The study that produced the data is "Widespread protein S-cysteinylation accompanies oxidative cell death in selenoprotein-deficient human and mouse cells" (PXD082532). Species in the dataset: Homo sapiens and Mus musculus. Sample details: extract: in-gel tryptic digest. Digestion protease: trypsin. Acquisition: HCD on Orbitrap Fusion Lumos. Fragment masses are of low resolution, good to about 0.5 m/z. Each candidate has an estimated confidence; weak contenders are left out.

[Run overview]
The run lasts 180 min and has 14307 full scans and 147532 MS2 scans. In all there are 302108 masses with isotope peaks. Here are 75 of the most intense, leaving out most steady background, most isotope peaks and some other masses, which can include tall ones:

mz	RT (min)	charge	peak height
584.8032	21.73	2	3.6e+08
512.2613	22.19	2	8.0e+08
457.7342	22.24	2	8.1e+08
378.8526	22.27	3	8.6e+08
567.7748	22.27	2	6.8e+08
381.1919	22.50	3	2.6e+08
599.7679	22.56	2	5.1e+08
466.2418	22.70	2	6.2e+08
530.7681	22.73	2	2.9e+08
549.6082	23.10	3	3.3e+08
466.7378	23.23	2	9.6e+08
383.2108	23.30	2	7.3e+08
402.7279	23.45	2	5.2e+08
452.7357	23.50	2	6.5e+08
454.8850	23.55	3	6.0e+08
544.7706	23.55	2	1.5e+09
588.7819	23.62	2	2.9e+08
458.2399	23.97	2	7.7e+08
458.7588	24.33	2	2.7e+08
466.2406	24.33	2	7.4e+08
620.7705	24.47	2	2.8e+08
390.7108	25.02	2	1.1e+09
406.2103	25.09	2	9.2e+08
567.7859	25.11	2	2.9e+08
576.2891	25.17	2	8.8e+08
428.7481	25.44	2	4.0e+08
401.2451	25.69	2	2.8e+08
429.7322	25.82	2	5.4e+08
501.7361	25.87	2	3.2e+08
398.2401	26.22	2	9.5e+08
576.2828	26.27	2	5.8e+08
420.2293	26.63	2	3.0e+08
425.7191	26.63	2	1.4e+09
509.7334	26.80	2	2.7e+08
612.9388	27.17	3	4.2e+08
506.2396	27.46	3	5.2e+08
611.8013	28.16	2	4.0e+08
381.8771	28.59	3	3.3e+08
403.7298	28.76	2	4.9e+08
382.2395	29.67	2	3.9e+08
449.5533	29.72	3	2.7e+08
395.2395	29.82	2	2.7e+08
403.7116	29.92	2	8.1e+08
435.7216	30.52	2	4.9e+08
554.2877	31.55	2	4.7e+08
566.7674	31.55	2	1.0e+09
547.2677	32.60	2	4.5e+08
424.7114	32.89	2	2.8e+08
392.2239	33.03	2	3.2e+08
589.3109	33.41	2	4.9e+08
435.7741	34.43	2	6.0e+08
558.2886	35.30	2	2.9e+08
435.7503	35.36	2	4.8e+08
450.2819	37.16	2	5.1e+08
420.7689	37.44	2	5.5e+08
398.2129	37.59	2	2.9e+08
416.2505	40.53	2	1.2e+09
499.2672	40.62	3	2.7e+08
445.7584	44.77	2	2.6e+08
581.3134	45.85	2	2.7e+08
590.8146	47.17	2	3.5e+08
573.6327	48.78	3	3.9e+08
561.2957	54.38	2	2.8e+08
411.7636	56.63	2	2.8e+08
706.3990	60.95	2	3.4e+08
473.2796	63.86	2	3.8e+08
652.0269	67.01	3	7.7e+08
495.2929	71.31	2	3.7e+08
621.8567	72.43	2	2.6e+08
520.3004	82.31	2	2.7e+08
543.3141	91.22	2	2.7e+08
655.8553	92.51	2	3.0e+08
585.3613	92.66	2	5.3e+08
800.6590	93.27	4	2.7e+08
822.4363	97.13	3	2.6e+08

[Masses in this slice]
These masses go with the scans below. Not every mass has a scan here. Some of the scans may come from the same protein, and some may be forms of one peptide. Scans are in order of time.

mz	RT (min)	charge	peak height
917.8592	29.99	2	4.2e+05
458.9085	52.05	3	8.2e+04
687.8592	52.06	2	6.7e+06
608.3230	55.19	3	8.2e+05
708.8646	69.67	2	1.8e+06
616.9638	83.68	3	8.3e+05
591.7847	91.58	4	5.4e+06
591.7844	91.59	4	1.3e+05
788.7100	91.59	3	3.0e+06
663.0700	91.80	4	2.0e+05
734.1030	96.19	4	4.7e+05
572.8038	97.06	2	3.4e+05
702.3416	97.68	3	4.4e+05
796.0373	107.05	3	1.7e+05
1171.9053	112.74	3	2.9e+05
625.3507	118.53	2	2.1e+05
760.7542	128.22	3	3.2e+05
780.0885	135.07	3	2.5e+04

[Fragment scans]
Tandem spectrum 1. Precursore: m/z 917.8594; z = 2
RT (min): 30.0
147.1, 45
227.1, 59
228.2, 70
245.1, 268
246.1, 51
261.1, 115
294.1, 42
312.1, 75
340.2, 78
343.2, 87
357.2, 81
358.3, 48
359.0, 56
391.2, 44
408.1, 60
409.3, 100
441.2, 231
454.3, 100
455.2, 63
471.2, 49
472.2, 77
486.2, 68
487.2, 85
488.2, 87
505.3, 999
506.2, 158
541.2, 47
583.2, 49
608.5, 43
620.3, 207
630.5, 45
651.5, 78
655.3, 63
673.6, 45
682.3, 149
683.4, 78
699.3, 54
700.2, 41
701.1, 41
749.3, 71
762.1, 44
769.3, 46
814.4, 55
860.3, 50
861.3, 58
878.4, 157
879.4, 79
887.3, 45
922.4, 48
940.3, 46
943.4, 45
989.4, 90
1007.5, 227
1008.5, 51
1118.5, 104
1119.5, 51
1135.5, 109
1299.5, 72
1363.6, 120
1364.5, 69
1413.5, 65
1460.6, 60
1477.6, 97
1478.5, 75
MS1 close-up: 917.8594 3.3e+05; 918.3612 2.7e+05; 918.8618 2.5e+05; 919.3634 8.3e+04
Marked peaks: 147.1 y1; 261.1 y2; 408.1 y3; 505.3 y4; 620.3 y5; 749.3 y6; 878.4 y7; 1007.5 y8; 1135.5 y9; 1363.6 y10; 1477.6 y11; 245.1 b2; 472.2 b4; 391.2 y3-NH3; 487.2 y4-H2O; 488.2 y4-NH3; 860.3 y7-H2O; 861.3 y7-NH3; 989.4 y8-H2O; 1118.5 y9-NH3; 1460.6 y11-NH3; 227.1 b2-H2O; 340.2 b3-H2O; 454.3 b4-H2O; 682.3 b5-H2O; 940.3 b7-NH3; 506.2 y4 M+1; 879.4 y7 M+1; 1008.5 y8 M+1; 1119.5 y9-NH3 M+1; 1364.5 y10 M+1; 1478.5 y11 M+1
Ranking: {"EDLNC[Nethylmaleimide]QEEEDPM[Oxidation]NK": "99%"}
Source protein: Eukaryotic translation initiation factor 3 subunit G (EIF3G, O75821, Homo sapiens)

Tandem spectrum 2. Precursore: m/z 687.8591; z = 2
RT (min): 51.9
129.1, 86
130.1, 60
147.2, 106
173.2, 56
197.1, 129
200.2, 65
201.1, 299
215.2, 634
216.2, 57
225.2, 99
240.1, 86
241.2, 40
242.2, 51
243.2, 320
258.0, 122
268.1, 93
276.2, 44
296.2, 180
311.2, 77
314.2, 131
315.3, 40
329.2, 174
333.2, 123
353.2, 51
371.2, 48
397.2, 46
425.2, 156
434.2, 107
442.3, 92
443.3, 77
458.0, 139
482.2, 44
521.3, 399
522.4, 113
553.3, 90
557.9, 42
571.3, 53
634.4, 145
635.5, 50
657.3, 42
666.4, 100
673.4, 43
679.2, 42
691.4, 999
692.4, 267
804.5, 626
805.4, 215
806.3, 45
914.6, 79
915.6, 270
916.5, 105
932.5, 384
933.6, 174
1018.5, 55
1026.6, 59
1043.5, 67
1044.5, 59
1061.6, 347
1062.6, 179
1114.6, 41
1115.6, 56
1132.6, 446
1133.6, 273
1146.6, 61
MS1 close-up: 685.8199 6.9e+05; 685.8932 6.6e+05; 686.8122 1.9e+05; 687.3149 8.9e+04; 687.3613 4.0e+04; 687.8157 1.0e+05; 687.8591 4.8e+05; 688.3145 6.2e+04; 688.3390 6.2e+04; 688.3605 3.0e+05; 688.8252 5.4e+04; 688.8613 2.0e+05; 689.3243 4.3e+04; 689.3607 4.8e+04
Marked peaks: 147.2 y1; 276.2 y2; 333.2 y3; 434.2 y4; 521.3 y5; 634.4 y6; 691.4 y7; 804.5 y8; 932.5 y9; 1061.6 y10; 1132.6 y11; 243.2 b2; 314.2 b3; 443.3 b4; 571.3 b5; 129.1 y1-H2O; 673.4 y7-H2O; 914.6 y9-H2O; 915.6 y9-NH3; 458.0 y9-H2O²⁺; 1043.5 y10-H2O; 1114.6 y11-H2O; 1115.6 y11-NH3; 225.2 b2-H2O; 296.2 b3-H2O; 425.2 b4-H2O; 553.3 b5-H2O; 666.4 b6-H2O; 215.2 a2; 522.4 y5 M+1; 635.5 y6 M+1; 692.4 y7 M+1; 805.4 y8 M+1; 916.5 y9-NH3 M+1; 933.6 y9 M+1; 1062.6 y10 M+1; 1133.6 y11 M+1
Ranking: {"ELAEQLGLSTGEK": "99%"}
Source protein: Eukaryotic translation initiation factor 3 subunit G (EIF3G, O75821, Homo sapiens)

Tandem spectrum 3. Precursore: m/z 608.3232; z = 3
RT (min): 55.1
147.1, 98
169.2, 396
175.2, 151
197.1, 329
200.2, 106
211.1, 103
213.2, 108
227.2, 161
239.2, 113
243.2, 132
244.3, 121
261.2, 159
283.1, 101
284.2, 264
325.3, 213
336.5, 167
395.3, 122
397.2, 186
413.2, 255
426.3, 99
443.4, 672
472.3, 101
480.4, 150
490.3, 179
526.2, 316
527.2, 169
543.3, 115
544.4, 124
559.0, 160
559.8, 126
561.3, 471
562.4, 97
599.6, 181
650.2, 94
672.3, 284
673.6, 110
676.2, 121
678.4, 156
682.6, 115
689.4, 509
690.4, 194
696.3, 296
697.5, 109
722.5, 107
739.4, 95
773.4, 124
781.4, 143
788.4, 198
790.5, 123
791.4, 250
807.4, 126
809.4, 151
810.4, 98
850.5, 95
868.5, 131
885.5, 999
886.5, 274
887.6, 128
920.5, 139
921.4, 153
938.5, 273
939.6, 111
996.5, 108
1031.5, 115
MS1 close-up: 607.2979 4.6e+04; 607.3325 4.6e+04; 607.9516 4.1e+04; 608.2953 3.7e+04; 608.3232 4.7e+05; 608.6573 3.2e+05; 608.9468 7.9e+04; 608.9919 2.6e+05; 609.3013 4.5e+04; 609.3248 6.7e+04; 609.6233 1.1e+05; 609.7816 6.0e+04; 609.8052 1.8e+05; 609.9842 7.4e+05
Marked peaks: 147.1 y1; 261.2 y2; 490.3 y4; 561.3 y5; 689.4 y6; 788.4 y7; 885.5 y8; 443.4 y8²⁺; 413.2 b3; 284.2 b5²⁺; 696.3 b6; 809.4 b7; 938.5 b8; 243.2 y2-H2O; 472.3 y4-H2O; 543.3 y5-H2O; 672.3 y6-NH3; 868.5 y8-NH3; 283.1 b2-NH3; 395.3 b3-H2O; 678.4 b6-H2O; 791.4 b7-H2O; 920.5 b8-H2O; 559.0 b10-H2O²⁺; 562.4 y5 M+1; 690.4 y6 M+1; 810.4 b7 M+1; 886.5 y8 M+1; 939.6 b8 M+1
Ranking: {"[Acetyl]-EKLPGELEPVQATQNK": "60%", "anything else": "40%"}
Source protein: Eukaryotic translation initiation factor 3 subunit G (EIF3G, O75821, Homo sapiens), if the peptide is right

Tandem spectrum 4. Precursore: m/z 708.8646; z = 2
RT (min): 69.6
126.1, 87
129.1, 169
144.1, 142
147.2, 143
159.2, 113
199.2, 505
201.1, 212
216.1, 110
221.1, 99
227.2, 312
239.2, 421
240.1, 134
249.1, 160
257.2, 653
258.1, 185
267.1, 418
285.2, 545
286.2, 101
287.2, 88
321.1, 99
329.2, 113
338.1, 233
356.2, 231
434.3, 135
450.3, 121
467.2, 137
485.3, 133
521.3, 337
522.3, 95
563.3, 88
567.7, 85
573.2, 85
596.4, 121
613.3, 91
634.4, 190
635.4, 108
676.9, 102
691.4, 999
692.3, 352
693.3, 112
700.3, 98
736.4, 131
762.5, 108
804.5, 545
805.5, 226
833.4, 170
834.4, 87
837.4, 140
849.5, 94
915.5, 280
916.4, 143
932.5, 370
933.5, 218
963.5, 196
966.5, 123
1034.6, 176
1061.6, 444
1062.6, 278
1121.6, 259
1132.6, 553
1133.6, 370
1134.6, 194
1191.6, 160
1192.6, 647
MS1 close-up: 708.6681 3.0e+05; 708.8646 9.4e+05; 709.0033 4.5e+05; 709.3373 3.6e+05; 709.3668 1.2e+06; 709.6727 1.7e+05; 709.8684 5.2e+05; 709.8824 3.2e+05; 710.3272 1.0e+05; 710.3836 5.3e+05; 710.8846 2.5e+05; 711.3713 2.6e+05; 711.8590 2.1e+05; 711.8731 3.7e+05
Marked peaks: 147.2 y1; 434.3 y4; 521.3 y5; 634.4 y6; 691.4 y7; 804.5 y8; 932.5 y9; 1061.6 y10; 1132.6 y11; 285.2 b2; 356.2 b3; 485.3 b4; 613.3 b5; 129.1 y1-H2O; 915.5 y9-NH3; 267.1 b2-H2O; 338.1 b3-H2O; 467.2 b4-H2O; 966.5 b9-NH3; 144.1 a1; 257.2 a2; 522.3 y5 M+1; 692.3 y7 M+1; 805.5 y8 M+1; 916.4 y9-NH3 M+1; 933.5 y9 M+1; 1062.6 y10 M+1; 1133.6 y11 M+1
Ranking: {"[Acetyl]-ELAEQLGLSTGEK": "50%", "anything else": "50%"}
Source protein: Eukaryotic translation initiation factor 3 subunit G (EIF3G, O75821, Homo sapiens), if the peptide is right

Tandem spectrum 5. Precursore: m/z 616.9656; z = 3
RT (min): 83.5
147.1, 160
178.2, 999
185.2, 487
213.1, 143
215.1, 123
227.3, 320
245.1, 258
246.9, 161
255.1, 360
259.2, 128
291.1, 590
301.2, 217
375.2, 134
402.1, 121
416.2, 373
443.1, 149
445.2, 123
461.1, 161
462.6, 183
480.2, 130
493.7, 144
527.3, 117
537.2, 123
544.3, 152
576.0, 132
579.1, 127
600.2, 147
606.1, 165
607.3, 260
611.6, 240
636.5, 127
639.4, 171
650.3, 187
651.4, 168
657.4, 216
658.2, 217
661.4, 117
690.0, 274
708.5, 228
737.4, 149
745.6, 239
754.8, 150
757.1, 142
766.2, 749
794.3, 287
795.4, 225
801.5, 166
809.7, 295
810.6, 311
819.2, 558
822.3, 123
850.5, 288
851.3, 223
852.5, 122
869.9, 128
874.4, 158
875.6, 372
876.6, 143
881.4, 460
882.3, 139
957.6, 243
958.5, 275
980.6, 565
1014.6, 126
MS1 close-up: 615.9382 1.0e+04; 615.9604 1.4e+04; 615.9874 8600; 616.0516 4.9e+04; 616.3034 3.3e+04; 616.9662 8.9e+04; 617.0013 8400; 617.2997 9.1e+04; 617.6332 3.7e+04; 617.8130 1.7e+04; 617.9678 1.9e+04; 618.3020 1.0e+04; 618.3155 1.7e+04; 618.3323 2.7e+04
Marked peaks: 147.1 y1; 480.2 y4; 537.2 y5; 650.3 y6; 375.2 y7²⁺; 850.5 y8; 576.0 y10²⁺; 690.0 y11²⁺; 819.2 y13²⁺; 875.6 y14²⁺; 213.1 b2; 600.2 b9²⁺; 185.2 a2
Ranking: {"VIEEC[Nethylmaleimide]HYTVLGDAFK": "99%"}
Source protein: Antiviral innate immune response receptor RIG-I (RIGI, O95786, Homo sapiens)

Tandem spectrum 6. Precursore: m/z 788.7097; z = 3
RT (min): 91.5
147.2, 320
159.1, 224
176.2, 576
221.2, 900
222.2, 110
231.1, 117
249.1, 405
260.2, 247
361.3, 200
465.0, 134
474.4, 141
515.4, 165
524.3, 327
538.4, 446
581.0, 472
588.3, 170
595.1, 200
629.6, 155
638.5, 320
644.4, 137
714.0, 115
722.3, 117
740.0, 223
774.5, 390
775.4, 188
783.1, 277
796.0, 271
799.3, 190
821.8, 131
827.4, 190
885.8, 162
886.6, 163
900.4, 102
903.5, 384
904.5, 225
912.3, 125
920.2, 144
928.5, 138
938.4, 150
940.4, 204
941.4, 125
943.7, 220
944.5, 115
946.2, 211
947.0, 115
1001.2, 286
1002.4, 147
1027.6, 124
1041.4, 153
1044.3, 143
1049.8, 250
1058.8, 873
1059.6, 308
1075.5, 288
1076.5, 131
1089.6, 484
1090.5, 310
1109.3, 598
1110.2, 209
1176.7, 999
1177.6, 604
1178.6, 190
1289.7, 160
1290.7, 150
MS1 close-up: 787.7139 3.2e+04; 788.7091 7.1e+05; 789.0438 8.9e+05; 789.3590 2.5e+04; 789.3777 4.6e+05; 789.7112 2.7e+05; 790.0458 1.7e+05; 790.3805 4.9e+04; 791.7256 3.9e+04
Marked peaks: 147.2 y1; 260.2 y2; 361.3 y3; 474.4 y4; 588.3 y5; 774.5 y6; 903.5 y7; 1089.6 y8; 1176.7 y9; 1289.7 y10; 714.0 y11²⁺; 821.8 y13²⁺; 943.7 y15²⁺; 1001.2 y16²⁺; 1058.8 y17²⁺; 1109.3 y18²⁺; 249.1 b2; 722.3 b6; 938.4 b8; 1075.5 b9; 538.4 b9²⁺; 595.1 b10²⁺; 638.5 b11²⁺; 796.0 b13²⁺; 946.2 b15²⁺; 221.2 a2; 740.0 y18³⁺ or b18³⁺; 783.1 precursor-H2O³⁺; 159.1 imm(W); 775.4 y6 M+1; 904.5 y7 M+1; 1076.5 b9 M+1; 1090.5 y8 M+1; 1177.6 y9 M+1; 1290.7 y10 M+1
Ranking: {"FTDDDKTDHLSWEWNLTIK": "99%"}
Source protein: Rho GDP-dissociation inhibitor 1 (ARHGDIA, P52565, Homo sapiens)

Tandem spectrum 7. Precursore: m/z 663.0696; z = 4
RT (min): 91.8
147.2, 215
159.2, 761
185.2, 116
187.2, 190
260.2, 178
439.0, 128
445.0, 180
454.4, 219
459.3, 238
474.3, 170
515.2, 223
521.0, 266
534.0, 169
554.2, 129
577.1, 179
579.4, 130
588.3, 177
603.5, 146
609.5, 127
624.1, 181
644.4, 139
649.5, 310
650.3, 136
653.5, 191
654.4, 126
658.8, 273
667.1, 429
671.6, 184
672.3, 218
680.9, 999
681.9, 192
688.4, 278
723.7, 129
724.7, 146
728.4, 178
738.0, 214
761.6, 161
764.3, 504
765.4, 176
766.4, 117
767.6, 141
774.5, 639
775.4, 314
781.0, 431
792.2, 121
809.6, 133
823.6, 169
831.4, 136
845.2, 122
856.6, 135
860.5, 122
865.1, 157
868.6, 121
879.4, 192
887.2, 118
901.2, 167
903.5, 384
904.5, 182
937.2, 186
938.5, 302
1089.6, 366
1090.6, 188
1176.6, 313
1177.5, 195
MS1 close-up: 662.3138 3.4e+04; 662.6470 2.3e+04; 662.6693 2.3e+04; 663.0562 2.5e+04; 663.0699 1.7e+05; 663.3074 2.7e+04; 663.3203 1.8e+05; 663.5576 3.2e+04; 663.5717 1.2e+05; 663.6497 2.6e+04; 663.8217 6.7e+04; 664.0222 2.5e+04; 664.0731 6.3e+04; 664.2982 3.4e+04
Compared with scan 6, this peptide measures about 285.14 Da heavier. Shared peaks include that scan's y1, y2, y4, y5, y6, y7, y8 and y9. Shifted by that mass, divided by the ion's charge: scan 6's b9²⁺ to 680.9 (b11²⁺ here), b11²⁺ to 781.0 (b13²⁺ here), b13²⁺ to 938.5 (b15²⁺ here).
Marked peaks: 147.2 y1; 260.2 y2; 474.3 y4; 588.3 y5; 774.5 y6; 903.5 y7; 1089.6 y8; 1176.6 y9; 649.5 b5; 764.3 b6; 879.4 b7; 680.9 b11²⁺; 781.0 b13²⁺; 938.5 b15²⁺; 603.5 b10-H2O²⁺; 728.4 b12-H2O²⁺; 865.1 b14-H2O²⁺; 658.8 precursor-H2O⁴⁺; 159.2 imm(W); 765.4 b6 M+1; 775.4 y6 M+1; 904.5 y7 M+1; 1090.6 y8 M+1; 1177.5 y9 M+1
Ranking: {"[Acetyl]-SRFTDDDKTDHLSWEWNLTIK": "75%", "anything else": "25%"}
Source protein: Rho GDP-dissociation inhibitor 1 (ARHGDIA, P52565, Homo sapiens), if the peptide is right

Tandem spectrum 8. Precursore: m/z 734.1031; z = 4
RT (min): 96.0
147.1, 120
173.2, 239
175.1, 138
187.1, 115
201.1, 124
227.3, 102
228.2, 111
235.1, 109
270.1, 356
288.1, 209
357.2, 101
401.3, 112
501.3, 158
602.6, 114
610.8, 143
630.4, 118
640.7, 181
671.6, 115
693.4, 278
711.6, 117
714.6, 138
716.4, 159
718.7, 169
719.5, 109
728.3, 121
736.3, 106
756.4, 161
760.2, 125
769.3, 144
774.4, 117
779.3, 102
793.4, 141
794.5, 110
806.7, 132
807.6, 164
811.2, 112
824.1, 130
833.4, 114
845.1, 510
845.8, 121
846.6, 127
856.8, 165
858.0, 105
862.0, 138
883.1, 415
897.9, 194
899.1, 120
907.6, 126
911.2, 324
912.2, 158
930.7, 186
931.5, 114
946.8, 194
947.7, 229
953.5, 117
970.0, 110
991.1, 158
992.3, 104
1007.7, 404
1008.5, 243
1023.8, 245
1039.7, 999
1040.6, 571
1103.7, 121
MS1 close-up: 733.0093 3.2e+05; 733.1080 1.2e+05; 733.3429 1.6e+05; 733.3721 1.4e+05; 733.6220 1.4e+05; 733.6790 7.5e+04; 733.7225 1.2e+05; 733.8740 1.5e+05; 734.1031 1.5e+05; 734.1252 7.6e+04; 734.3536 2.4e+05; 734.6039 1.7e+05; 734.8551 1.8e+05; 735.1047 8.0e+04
Marked peaks: 760.2 y5; 501.3 y7²⁺; 897.9 y14²⁺; 991.1 y15²⁺; 1039.7 y16²⁺; 1103.7 y17²⁺; 807.6 y19³⁺; 845.1 y20³⁺; 883.1 y21³⁺; 288.1 b3; 401.3 b4; 728.3 b7; 953.5 b9; 270.1 b3-H2O; 147.1 a2; 175.1 y1 or b2
Ranking: {"SSILLDVKPWDDETDM[Oxidation]AKLEEC[Nethylmaleimide]VR": "99%"}
Source protein: Elongation factor 1-beta (EEF1B2, P24534, Homo sapiens)

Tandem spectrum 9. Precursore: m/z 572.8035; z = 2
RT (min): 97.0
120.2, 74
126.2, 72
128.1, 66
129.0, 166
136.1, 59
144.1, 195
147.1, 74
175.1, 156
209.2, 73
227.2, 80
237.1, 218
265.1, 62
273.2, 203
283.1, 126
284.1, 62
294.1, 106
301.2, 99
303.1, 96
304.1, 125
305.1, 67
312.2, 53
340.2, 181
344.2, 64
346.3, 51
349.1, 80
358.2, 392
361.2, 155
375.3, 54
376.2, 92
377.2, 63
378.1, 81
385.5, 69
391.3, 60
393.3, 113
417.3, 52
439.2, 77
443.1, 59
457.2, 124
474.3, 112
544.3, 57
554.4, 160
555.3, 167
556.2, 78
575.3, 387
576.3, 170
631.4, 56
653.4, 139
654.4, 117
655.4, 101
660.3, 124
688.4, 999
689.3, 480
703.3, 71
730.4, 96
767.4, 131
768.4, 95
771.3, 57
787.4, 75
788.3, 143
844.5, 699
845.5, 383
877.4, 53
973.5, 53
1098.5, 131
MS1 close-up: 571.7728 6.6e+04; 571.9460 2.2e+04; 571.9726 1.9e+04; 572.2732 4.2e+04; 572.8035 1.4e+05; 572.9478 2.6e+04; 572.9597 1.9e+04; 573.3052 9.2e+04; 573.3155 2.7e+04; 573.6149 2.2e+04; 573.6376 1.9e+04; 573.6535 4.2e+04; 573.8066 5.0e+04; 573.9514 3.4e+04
Marked peaks: 175.1 y1; 361.2 y2; 474.3 y3; 575.3 y4; 688.4 y5; 787.4 y6; 844.5 y7; 973.5 y8; 301.2 b2; 358.2 b3; 457.2 b4; 344.2 y2-NH3; 283.1 b2-H2O; 340.2 b3-H2O; 439.2 b4-H2O; 653.4 b6-H2O; 144.1 a1; 273.2 a2; 576.3 y4 M+1; 689.3 y5 M+1; 845.5 y7 M+1
Ranking: {"[Acetyl]-EEGVLTLWR": "80%", "anything else": "20%"}
Source protein: Mitochondrial 2-oxoglutarate/malate carrier protein (SLC25A11, Q02978, Homo sapiens), if the peptide is right

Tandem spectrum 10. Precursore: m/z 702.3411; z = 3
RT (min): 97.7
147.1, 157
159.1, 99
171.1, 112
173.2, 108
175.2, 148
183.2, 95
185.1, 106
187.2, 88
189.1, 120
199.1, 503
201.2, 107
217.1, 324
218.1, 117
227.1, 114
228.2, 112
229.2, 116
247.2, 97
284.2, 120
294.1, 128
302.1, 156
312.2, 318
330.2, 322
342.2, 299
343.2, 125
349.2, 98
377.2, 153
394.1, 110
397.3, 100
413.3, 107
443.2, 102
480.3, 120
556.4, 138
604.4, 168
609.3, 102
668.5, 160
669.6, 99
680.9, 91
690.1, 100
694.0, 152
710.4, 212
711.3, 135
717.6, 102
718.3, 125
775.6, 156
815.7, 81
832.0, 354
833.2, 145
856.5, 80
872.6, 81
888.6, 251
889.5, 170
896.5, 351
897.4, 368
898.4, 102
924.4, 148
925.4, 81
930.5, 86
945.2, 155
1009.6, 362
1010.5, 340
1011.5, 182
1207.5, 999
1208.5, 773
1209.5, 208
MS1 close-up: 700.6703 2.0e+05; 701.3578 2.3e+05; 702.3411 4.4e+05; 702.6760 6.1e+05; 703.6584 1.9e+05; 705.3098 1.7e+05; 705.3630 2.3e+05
Marked peaks: 147.1 y1; 218.1 y2; 349.2 y3; 175.2 y3²⁺; 924.4 y8; 1207.5 y10; 604.4 y10²⁺; 668.5 y11²⁺; 775.6 y13²⁺; 832.0 y14²⁺; 888.6 y15²⁺; 945.2 y16²⁺; 217.1 b2; 330.2 b3; 443.2 b4; 556.4 b5; 201.2 y2-NH3; 199.1 b2-H2O; 312.2 b3-H2O; 189.1 a2; 302.1 a3; 159.1 imm(W); 925.4 y8 M+1; 1208.5 y10 M+1
Ranking: {"[Acetyl]-SSILLDVKPWDDETDMAK": "85%", "anything else": "15%"}
Source protein: Elongation factor 1-beta (EEF1B2, P24534, Homo sapiens)

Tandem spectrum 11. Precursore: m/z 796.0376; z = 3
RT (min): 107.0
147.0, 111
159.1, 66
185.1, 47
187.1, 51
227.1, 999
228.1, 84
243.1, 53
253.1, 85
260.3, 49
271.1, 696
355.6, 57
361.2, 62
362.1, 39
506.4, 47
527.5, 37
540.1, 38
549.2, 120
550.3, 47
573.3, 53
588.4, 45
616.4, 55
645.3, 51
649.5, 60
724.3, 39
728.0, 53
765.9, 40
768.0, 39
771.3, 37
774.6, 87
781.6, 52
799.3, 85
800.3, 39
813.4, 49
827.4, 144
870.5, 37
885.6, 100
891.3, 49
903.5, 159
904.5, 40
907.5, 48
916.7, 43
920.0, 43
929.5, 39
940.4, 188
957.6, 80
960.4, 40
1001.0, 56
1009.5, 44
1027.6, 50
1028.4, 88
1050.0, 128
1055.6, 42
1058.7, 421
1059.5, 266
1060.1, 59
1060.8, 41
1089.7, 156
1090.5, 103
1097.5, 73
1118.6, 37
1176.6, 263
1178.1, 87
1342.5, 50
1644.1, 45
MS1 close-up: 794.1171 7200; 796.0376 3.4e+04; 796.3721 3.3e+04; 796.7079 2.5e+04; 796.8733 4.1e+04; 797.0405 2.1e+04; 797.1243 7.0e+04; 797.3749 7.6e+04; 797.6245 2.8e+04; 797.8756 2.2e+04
Marked peaks: none made
Ranking: none found

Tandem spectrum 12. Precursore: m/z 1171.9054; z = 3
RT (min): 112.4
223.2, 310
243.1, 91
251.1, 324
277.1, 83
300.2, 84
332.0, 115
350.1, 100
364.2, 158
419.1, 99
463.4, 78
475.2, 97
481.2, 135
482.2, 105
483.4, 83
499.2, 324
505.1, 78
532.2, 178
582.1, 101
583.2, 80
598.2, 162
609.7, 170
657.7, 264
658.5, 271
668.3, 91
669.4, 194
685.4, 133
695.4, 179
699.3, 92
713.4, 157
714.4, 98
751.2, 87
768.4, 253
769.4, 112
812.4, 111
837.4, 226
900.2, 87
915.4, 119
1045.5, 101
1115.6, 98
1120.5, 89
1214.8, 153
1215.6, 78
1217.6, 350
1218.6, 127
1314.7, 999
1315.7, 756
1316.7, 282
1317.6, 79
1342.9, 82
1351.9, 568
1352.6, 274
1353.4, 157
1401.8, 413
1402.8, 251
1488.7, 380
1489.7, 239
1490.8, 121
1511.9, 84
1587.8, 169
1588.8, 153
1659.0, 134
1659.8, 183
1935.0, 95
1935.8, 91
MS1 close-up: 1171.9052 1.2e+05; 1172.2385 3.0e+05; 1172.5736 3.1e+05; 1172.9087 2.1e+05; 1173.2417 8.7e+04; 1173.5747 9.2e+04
Marked peaks: 837.4 y6; 419.1 y6²⁺; 1120.5 y9; 1217.6 y10; 1314.7 y11; 1401.8 y12; 1488.7 y13; 1587.8 y14; 1659.0 y15; 1935.0 y17; 1351.9 y25²⁺; 251.1 b2; 364.2 b3; 713.4 b6; 812.4 b7; 499.2 b9²⁺; 598.2 b11²⁺; 1342.9 y25-H2O²⁺; 475.2 b4-H2O; 532.2 b5-H2O; 695.4 b6-H2O; 223.2 a2; 1218.6 y10 M+1; 1315.7 y11 M+1; 1402.8 y12 M+1; 1489.7 y13 M+1; 1588.8 y14 M+1; 1935.8 y17 M+1
Ranking: {"SYIEGYVPSQADVAVFEAVSSPPPADLC[Nethylmaleimide]HALR": "90%"}
Source protein: Elongation factor 1-beta (EEF1B2, P24534, Homo sapiens)

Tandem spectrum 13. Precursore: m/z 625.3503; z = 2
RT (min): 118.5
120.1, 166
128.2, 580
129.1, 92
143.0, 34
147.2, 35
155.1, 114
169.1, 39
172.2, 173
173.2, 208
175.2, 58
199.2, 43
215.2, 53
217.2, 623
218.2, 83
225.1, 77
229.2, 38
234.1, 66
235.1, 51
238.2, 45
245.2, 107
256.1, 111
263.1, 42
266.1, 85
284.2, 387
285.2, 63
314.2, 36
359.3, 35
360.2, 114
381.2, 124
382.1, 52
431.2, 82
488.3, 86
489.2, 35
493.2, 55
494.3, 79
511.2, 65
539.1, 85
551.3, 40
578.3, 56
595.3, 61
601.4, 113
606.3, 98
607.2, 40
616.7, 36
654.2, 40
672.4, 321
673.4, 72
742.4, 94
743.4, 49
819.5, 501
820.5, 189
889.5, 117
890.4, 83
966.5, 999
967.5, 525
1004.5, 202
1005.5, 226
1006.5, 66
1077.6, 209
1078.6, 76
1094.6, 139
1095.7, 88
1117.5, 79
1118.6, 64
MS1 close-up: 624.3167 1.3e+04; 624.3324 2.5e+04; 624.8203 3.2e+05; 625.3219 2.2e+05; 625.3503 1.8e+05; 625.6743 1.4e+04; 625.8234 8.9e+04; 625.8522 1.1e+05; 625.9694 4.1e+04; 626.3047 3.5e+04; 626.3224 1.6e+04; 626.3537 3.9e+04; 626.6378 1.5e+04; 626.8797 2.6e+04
Marked peaks: 175.2 y1; 359.3 y3; 488.3 y4; 601.4 y5; 672.4 y6; 819.5 y7; 966.5 y8; 1094.6 y9; 284.2 b2; 431.2 b3; 578.3 b4; 1004.5 b8; 229.2 y2-NH3; 1077.6 y9-NH3; 266.1 b2-H2O; 128.2 a1; 256.1 a2; 120.1 imm(F); 489.2 y4 M+1; 673.4 y6 M+1; 820.5 y7 M+1; 967.5 y8 M+1; 1078.6 y9-NH3 M+1; 1095.7 y9 M+1
Ranking: {"[Acetyl]-IQFFAIEIAR": "85%", "anything else": "15%"}
Source protein: Protein PBDC1 (PBDC1, Q9BVG4, Homo sapiens)

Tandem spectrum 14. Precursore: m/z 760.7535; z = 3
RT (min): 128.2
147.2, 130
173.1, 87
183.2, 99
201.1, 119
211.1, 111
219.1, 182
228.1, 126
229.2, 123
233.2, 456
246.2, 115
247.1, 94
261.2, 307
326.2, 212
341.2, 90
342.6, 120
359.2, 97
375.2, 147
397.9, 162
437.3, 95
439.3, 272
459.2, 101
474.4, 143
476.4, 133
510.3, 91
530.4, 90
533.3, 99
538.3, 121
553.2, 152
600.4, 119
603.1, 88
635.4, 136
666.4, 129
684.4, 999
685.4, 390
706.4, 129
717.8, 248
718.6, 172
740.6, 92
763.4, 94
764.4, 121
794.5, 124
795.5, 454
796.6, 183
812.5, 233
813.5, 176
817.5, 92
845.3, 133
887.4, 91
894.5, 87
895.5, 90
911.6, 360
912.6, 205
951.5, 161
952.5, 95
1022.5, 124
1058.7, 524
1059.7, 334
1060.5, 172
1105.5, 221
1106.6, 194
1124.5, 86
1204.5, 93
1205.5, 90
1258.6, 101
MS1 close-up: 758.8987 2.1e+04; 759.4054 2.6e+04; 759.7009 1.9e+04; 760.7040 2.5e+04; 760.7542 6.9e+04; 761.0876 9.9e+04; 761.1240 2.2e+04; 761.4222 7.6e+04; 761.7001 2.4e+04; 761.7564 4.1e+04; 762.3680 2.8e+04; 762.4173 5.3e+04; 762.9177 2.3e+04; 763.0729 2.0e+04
Marked peaks: 147.2 y1; 246.2 y2; 359.2 y3; 474.4 y4; 684.4 y6; 812.5 y7; 911.6 y8; 1058.7 y9; 261.2 b2; 635.4 b6; 706.4 b7; 763.4 b8; 894.5 b9; 951.5 b10; 1022.5 b11; 795.5 y7-NH3; 233.2 a2; 437.3 a4; 796.6 y7-NH3 M+1; 912.6 y8 M+1; 952.5 b10 M+1; 1059.7 y9 M+1
Ranking: {"FLFGGLAGMGATVFVQPLDLVK": "99%"}
Source protein: Mitochondrial 2-oxoglutarate/malate carrier protein (SLC25A11, Q02978, Homo sapiens)

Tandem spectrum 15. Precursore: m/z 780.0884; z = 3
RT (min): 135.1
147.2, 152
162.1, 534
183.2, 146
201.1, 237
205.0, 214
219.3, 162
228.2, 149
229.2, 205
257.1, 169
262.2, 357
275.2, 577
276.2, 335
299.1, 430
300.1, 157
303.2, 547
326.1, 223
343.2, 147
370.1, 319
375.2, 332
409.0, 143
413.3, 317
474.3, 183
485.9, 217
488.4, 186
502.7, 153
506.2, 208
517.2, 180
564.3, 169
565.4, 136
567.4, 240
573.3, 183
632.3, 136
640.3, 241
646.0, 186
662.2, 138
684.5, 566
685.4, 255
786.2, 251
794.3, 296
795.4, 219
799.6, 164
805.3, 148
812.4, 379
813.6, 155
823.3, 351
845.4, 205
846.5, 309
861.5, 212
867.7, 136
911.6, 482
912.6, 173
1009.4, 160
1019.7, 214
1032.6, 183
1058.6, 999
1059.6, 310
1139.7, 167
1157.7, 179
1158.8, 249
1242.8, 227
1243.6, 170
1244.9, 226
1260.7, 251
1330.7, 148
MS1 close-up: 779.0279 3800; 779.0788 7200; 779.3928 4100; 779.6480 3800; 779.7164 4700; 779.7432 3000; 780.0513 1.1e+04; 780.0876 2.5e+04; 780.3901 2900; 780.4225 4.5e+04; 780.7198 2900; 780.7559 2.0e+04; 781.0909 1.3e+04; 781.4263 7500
Relative to scan 14, the neutral mass is about 58.00 Da heavier. Shared peaks include scan 14's y1, y4, y6, y7, y8 and y9.
Marked peaks: 147.2 y1; 474.3 y4; 684.5 y6; 812.4 y7; 911.6 y8; 1058.6 y9; 1157.7 y10; 303.2 b2; 564.3 b5; 805.3 b8; 228.2 y2-H2O; 229.2 y2-NH3; 1139.7 y10-H2O; 867.7 b17-H2O²⁺; 162.1 a1; 275.2 a2; 685.4 y6 M+1; 912.6 y8 M+1; 1059.6 y9 M+1
Ranking: {"[Acetyl]-FLFGGLAGM[Oxidation]GATVFVQPLDLVK": "80%", "anything else": "20%"}
Source protein: Mitochondrial 2-oxoglutarate/malate carrier protein (SLC25A11, Q02978, Homo sapiens), if the peptide is right

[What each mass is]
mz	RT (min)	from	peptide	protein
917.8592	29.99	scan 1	EDLNC[Nethylmaleimide]QEEEDPM[Oxidation]NK	EIF3G
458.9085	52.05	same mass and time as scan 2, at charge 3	ELAEQLGLSTGEK	EIF3G
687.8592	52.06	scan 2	ELAEQLGLSTGEK	EIF3G
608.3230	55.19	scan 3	[Acetyl]-EKLPGELEPVQATQNK (uncertain)	EIF3G, if the peptide is right
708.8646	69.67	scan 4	[Acetyl]-ELAEQLGLSTGEK (only a guess)	EIF3G, if the peptide is right
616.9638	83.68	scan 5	VIEEC[Nethylmaleimide]HYTVLGDAFK	RIGI
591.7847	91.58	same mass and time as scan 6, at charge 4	FTDDDKTDHLSWEWNLTIK	ARHGDIA
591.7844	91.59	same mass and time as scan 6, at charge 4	FTDDDKTDHLSWEWNLTIK	ARHGDIA
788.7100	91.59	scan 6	FTDDDKTDHLSWEWNLTIK	ARHGDIA
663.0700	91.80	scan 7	[Acetyl]-SRFTDDDKTDHLSWEWNLTIK (uncertain)	ARHGDIA, if the peptide is right
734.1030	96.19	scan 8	SSILLDVKPWDDETDM[Oxidation]AKLEEC[Nethylmaleimide]VR	EEF1B2
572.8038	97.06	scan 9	[Acetyl]-EEGVLTLWR (uncertain)	SLC25A11, if the peptide is right
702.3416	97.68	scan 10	[Acetyl]-SSILLDVKPWDDETDMAK	EEF1B2
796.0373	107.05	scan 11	unassigned	-
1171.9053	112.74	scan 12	SYIEGYVPSQADVAVFEAVSSPPPADLC[Nethylmaleimide]HALR	EEF1B2
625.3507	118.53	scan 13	[Acetyl]-IQFFAIEIAR	PBDC1
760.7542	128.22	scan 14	FLFGGLAGMGATVFVQPLDLVK	SLC25A11
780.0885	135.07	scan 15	[Acetyl]-FLFGGLAGM[Oxidation]GATVFVQPLDLVK (uncertain)	SLC25A11, if the peptide is right

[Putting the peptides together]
- Scans 1 and 2: 2 peptides of Eukaryotic translation initiation factor 3 subunit G (EIF3G, O75821, Homo sapiens). These scans cover residues 135-148 and 181-193 of its 320 residues. Scans 3 and 4 may belong here too.
- Scans 8, 10 and 12: 3 peptides of Elongation factor 1-beta (EEF1B2, P24534, Homo sapiens). These scans cover residues 23-54 and 140-163 of its 225 residues.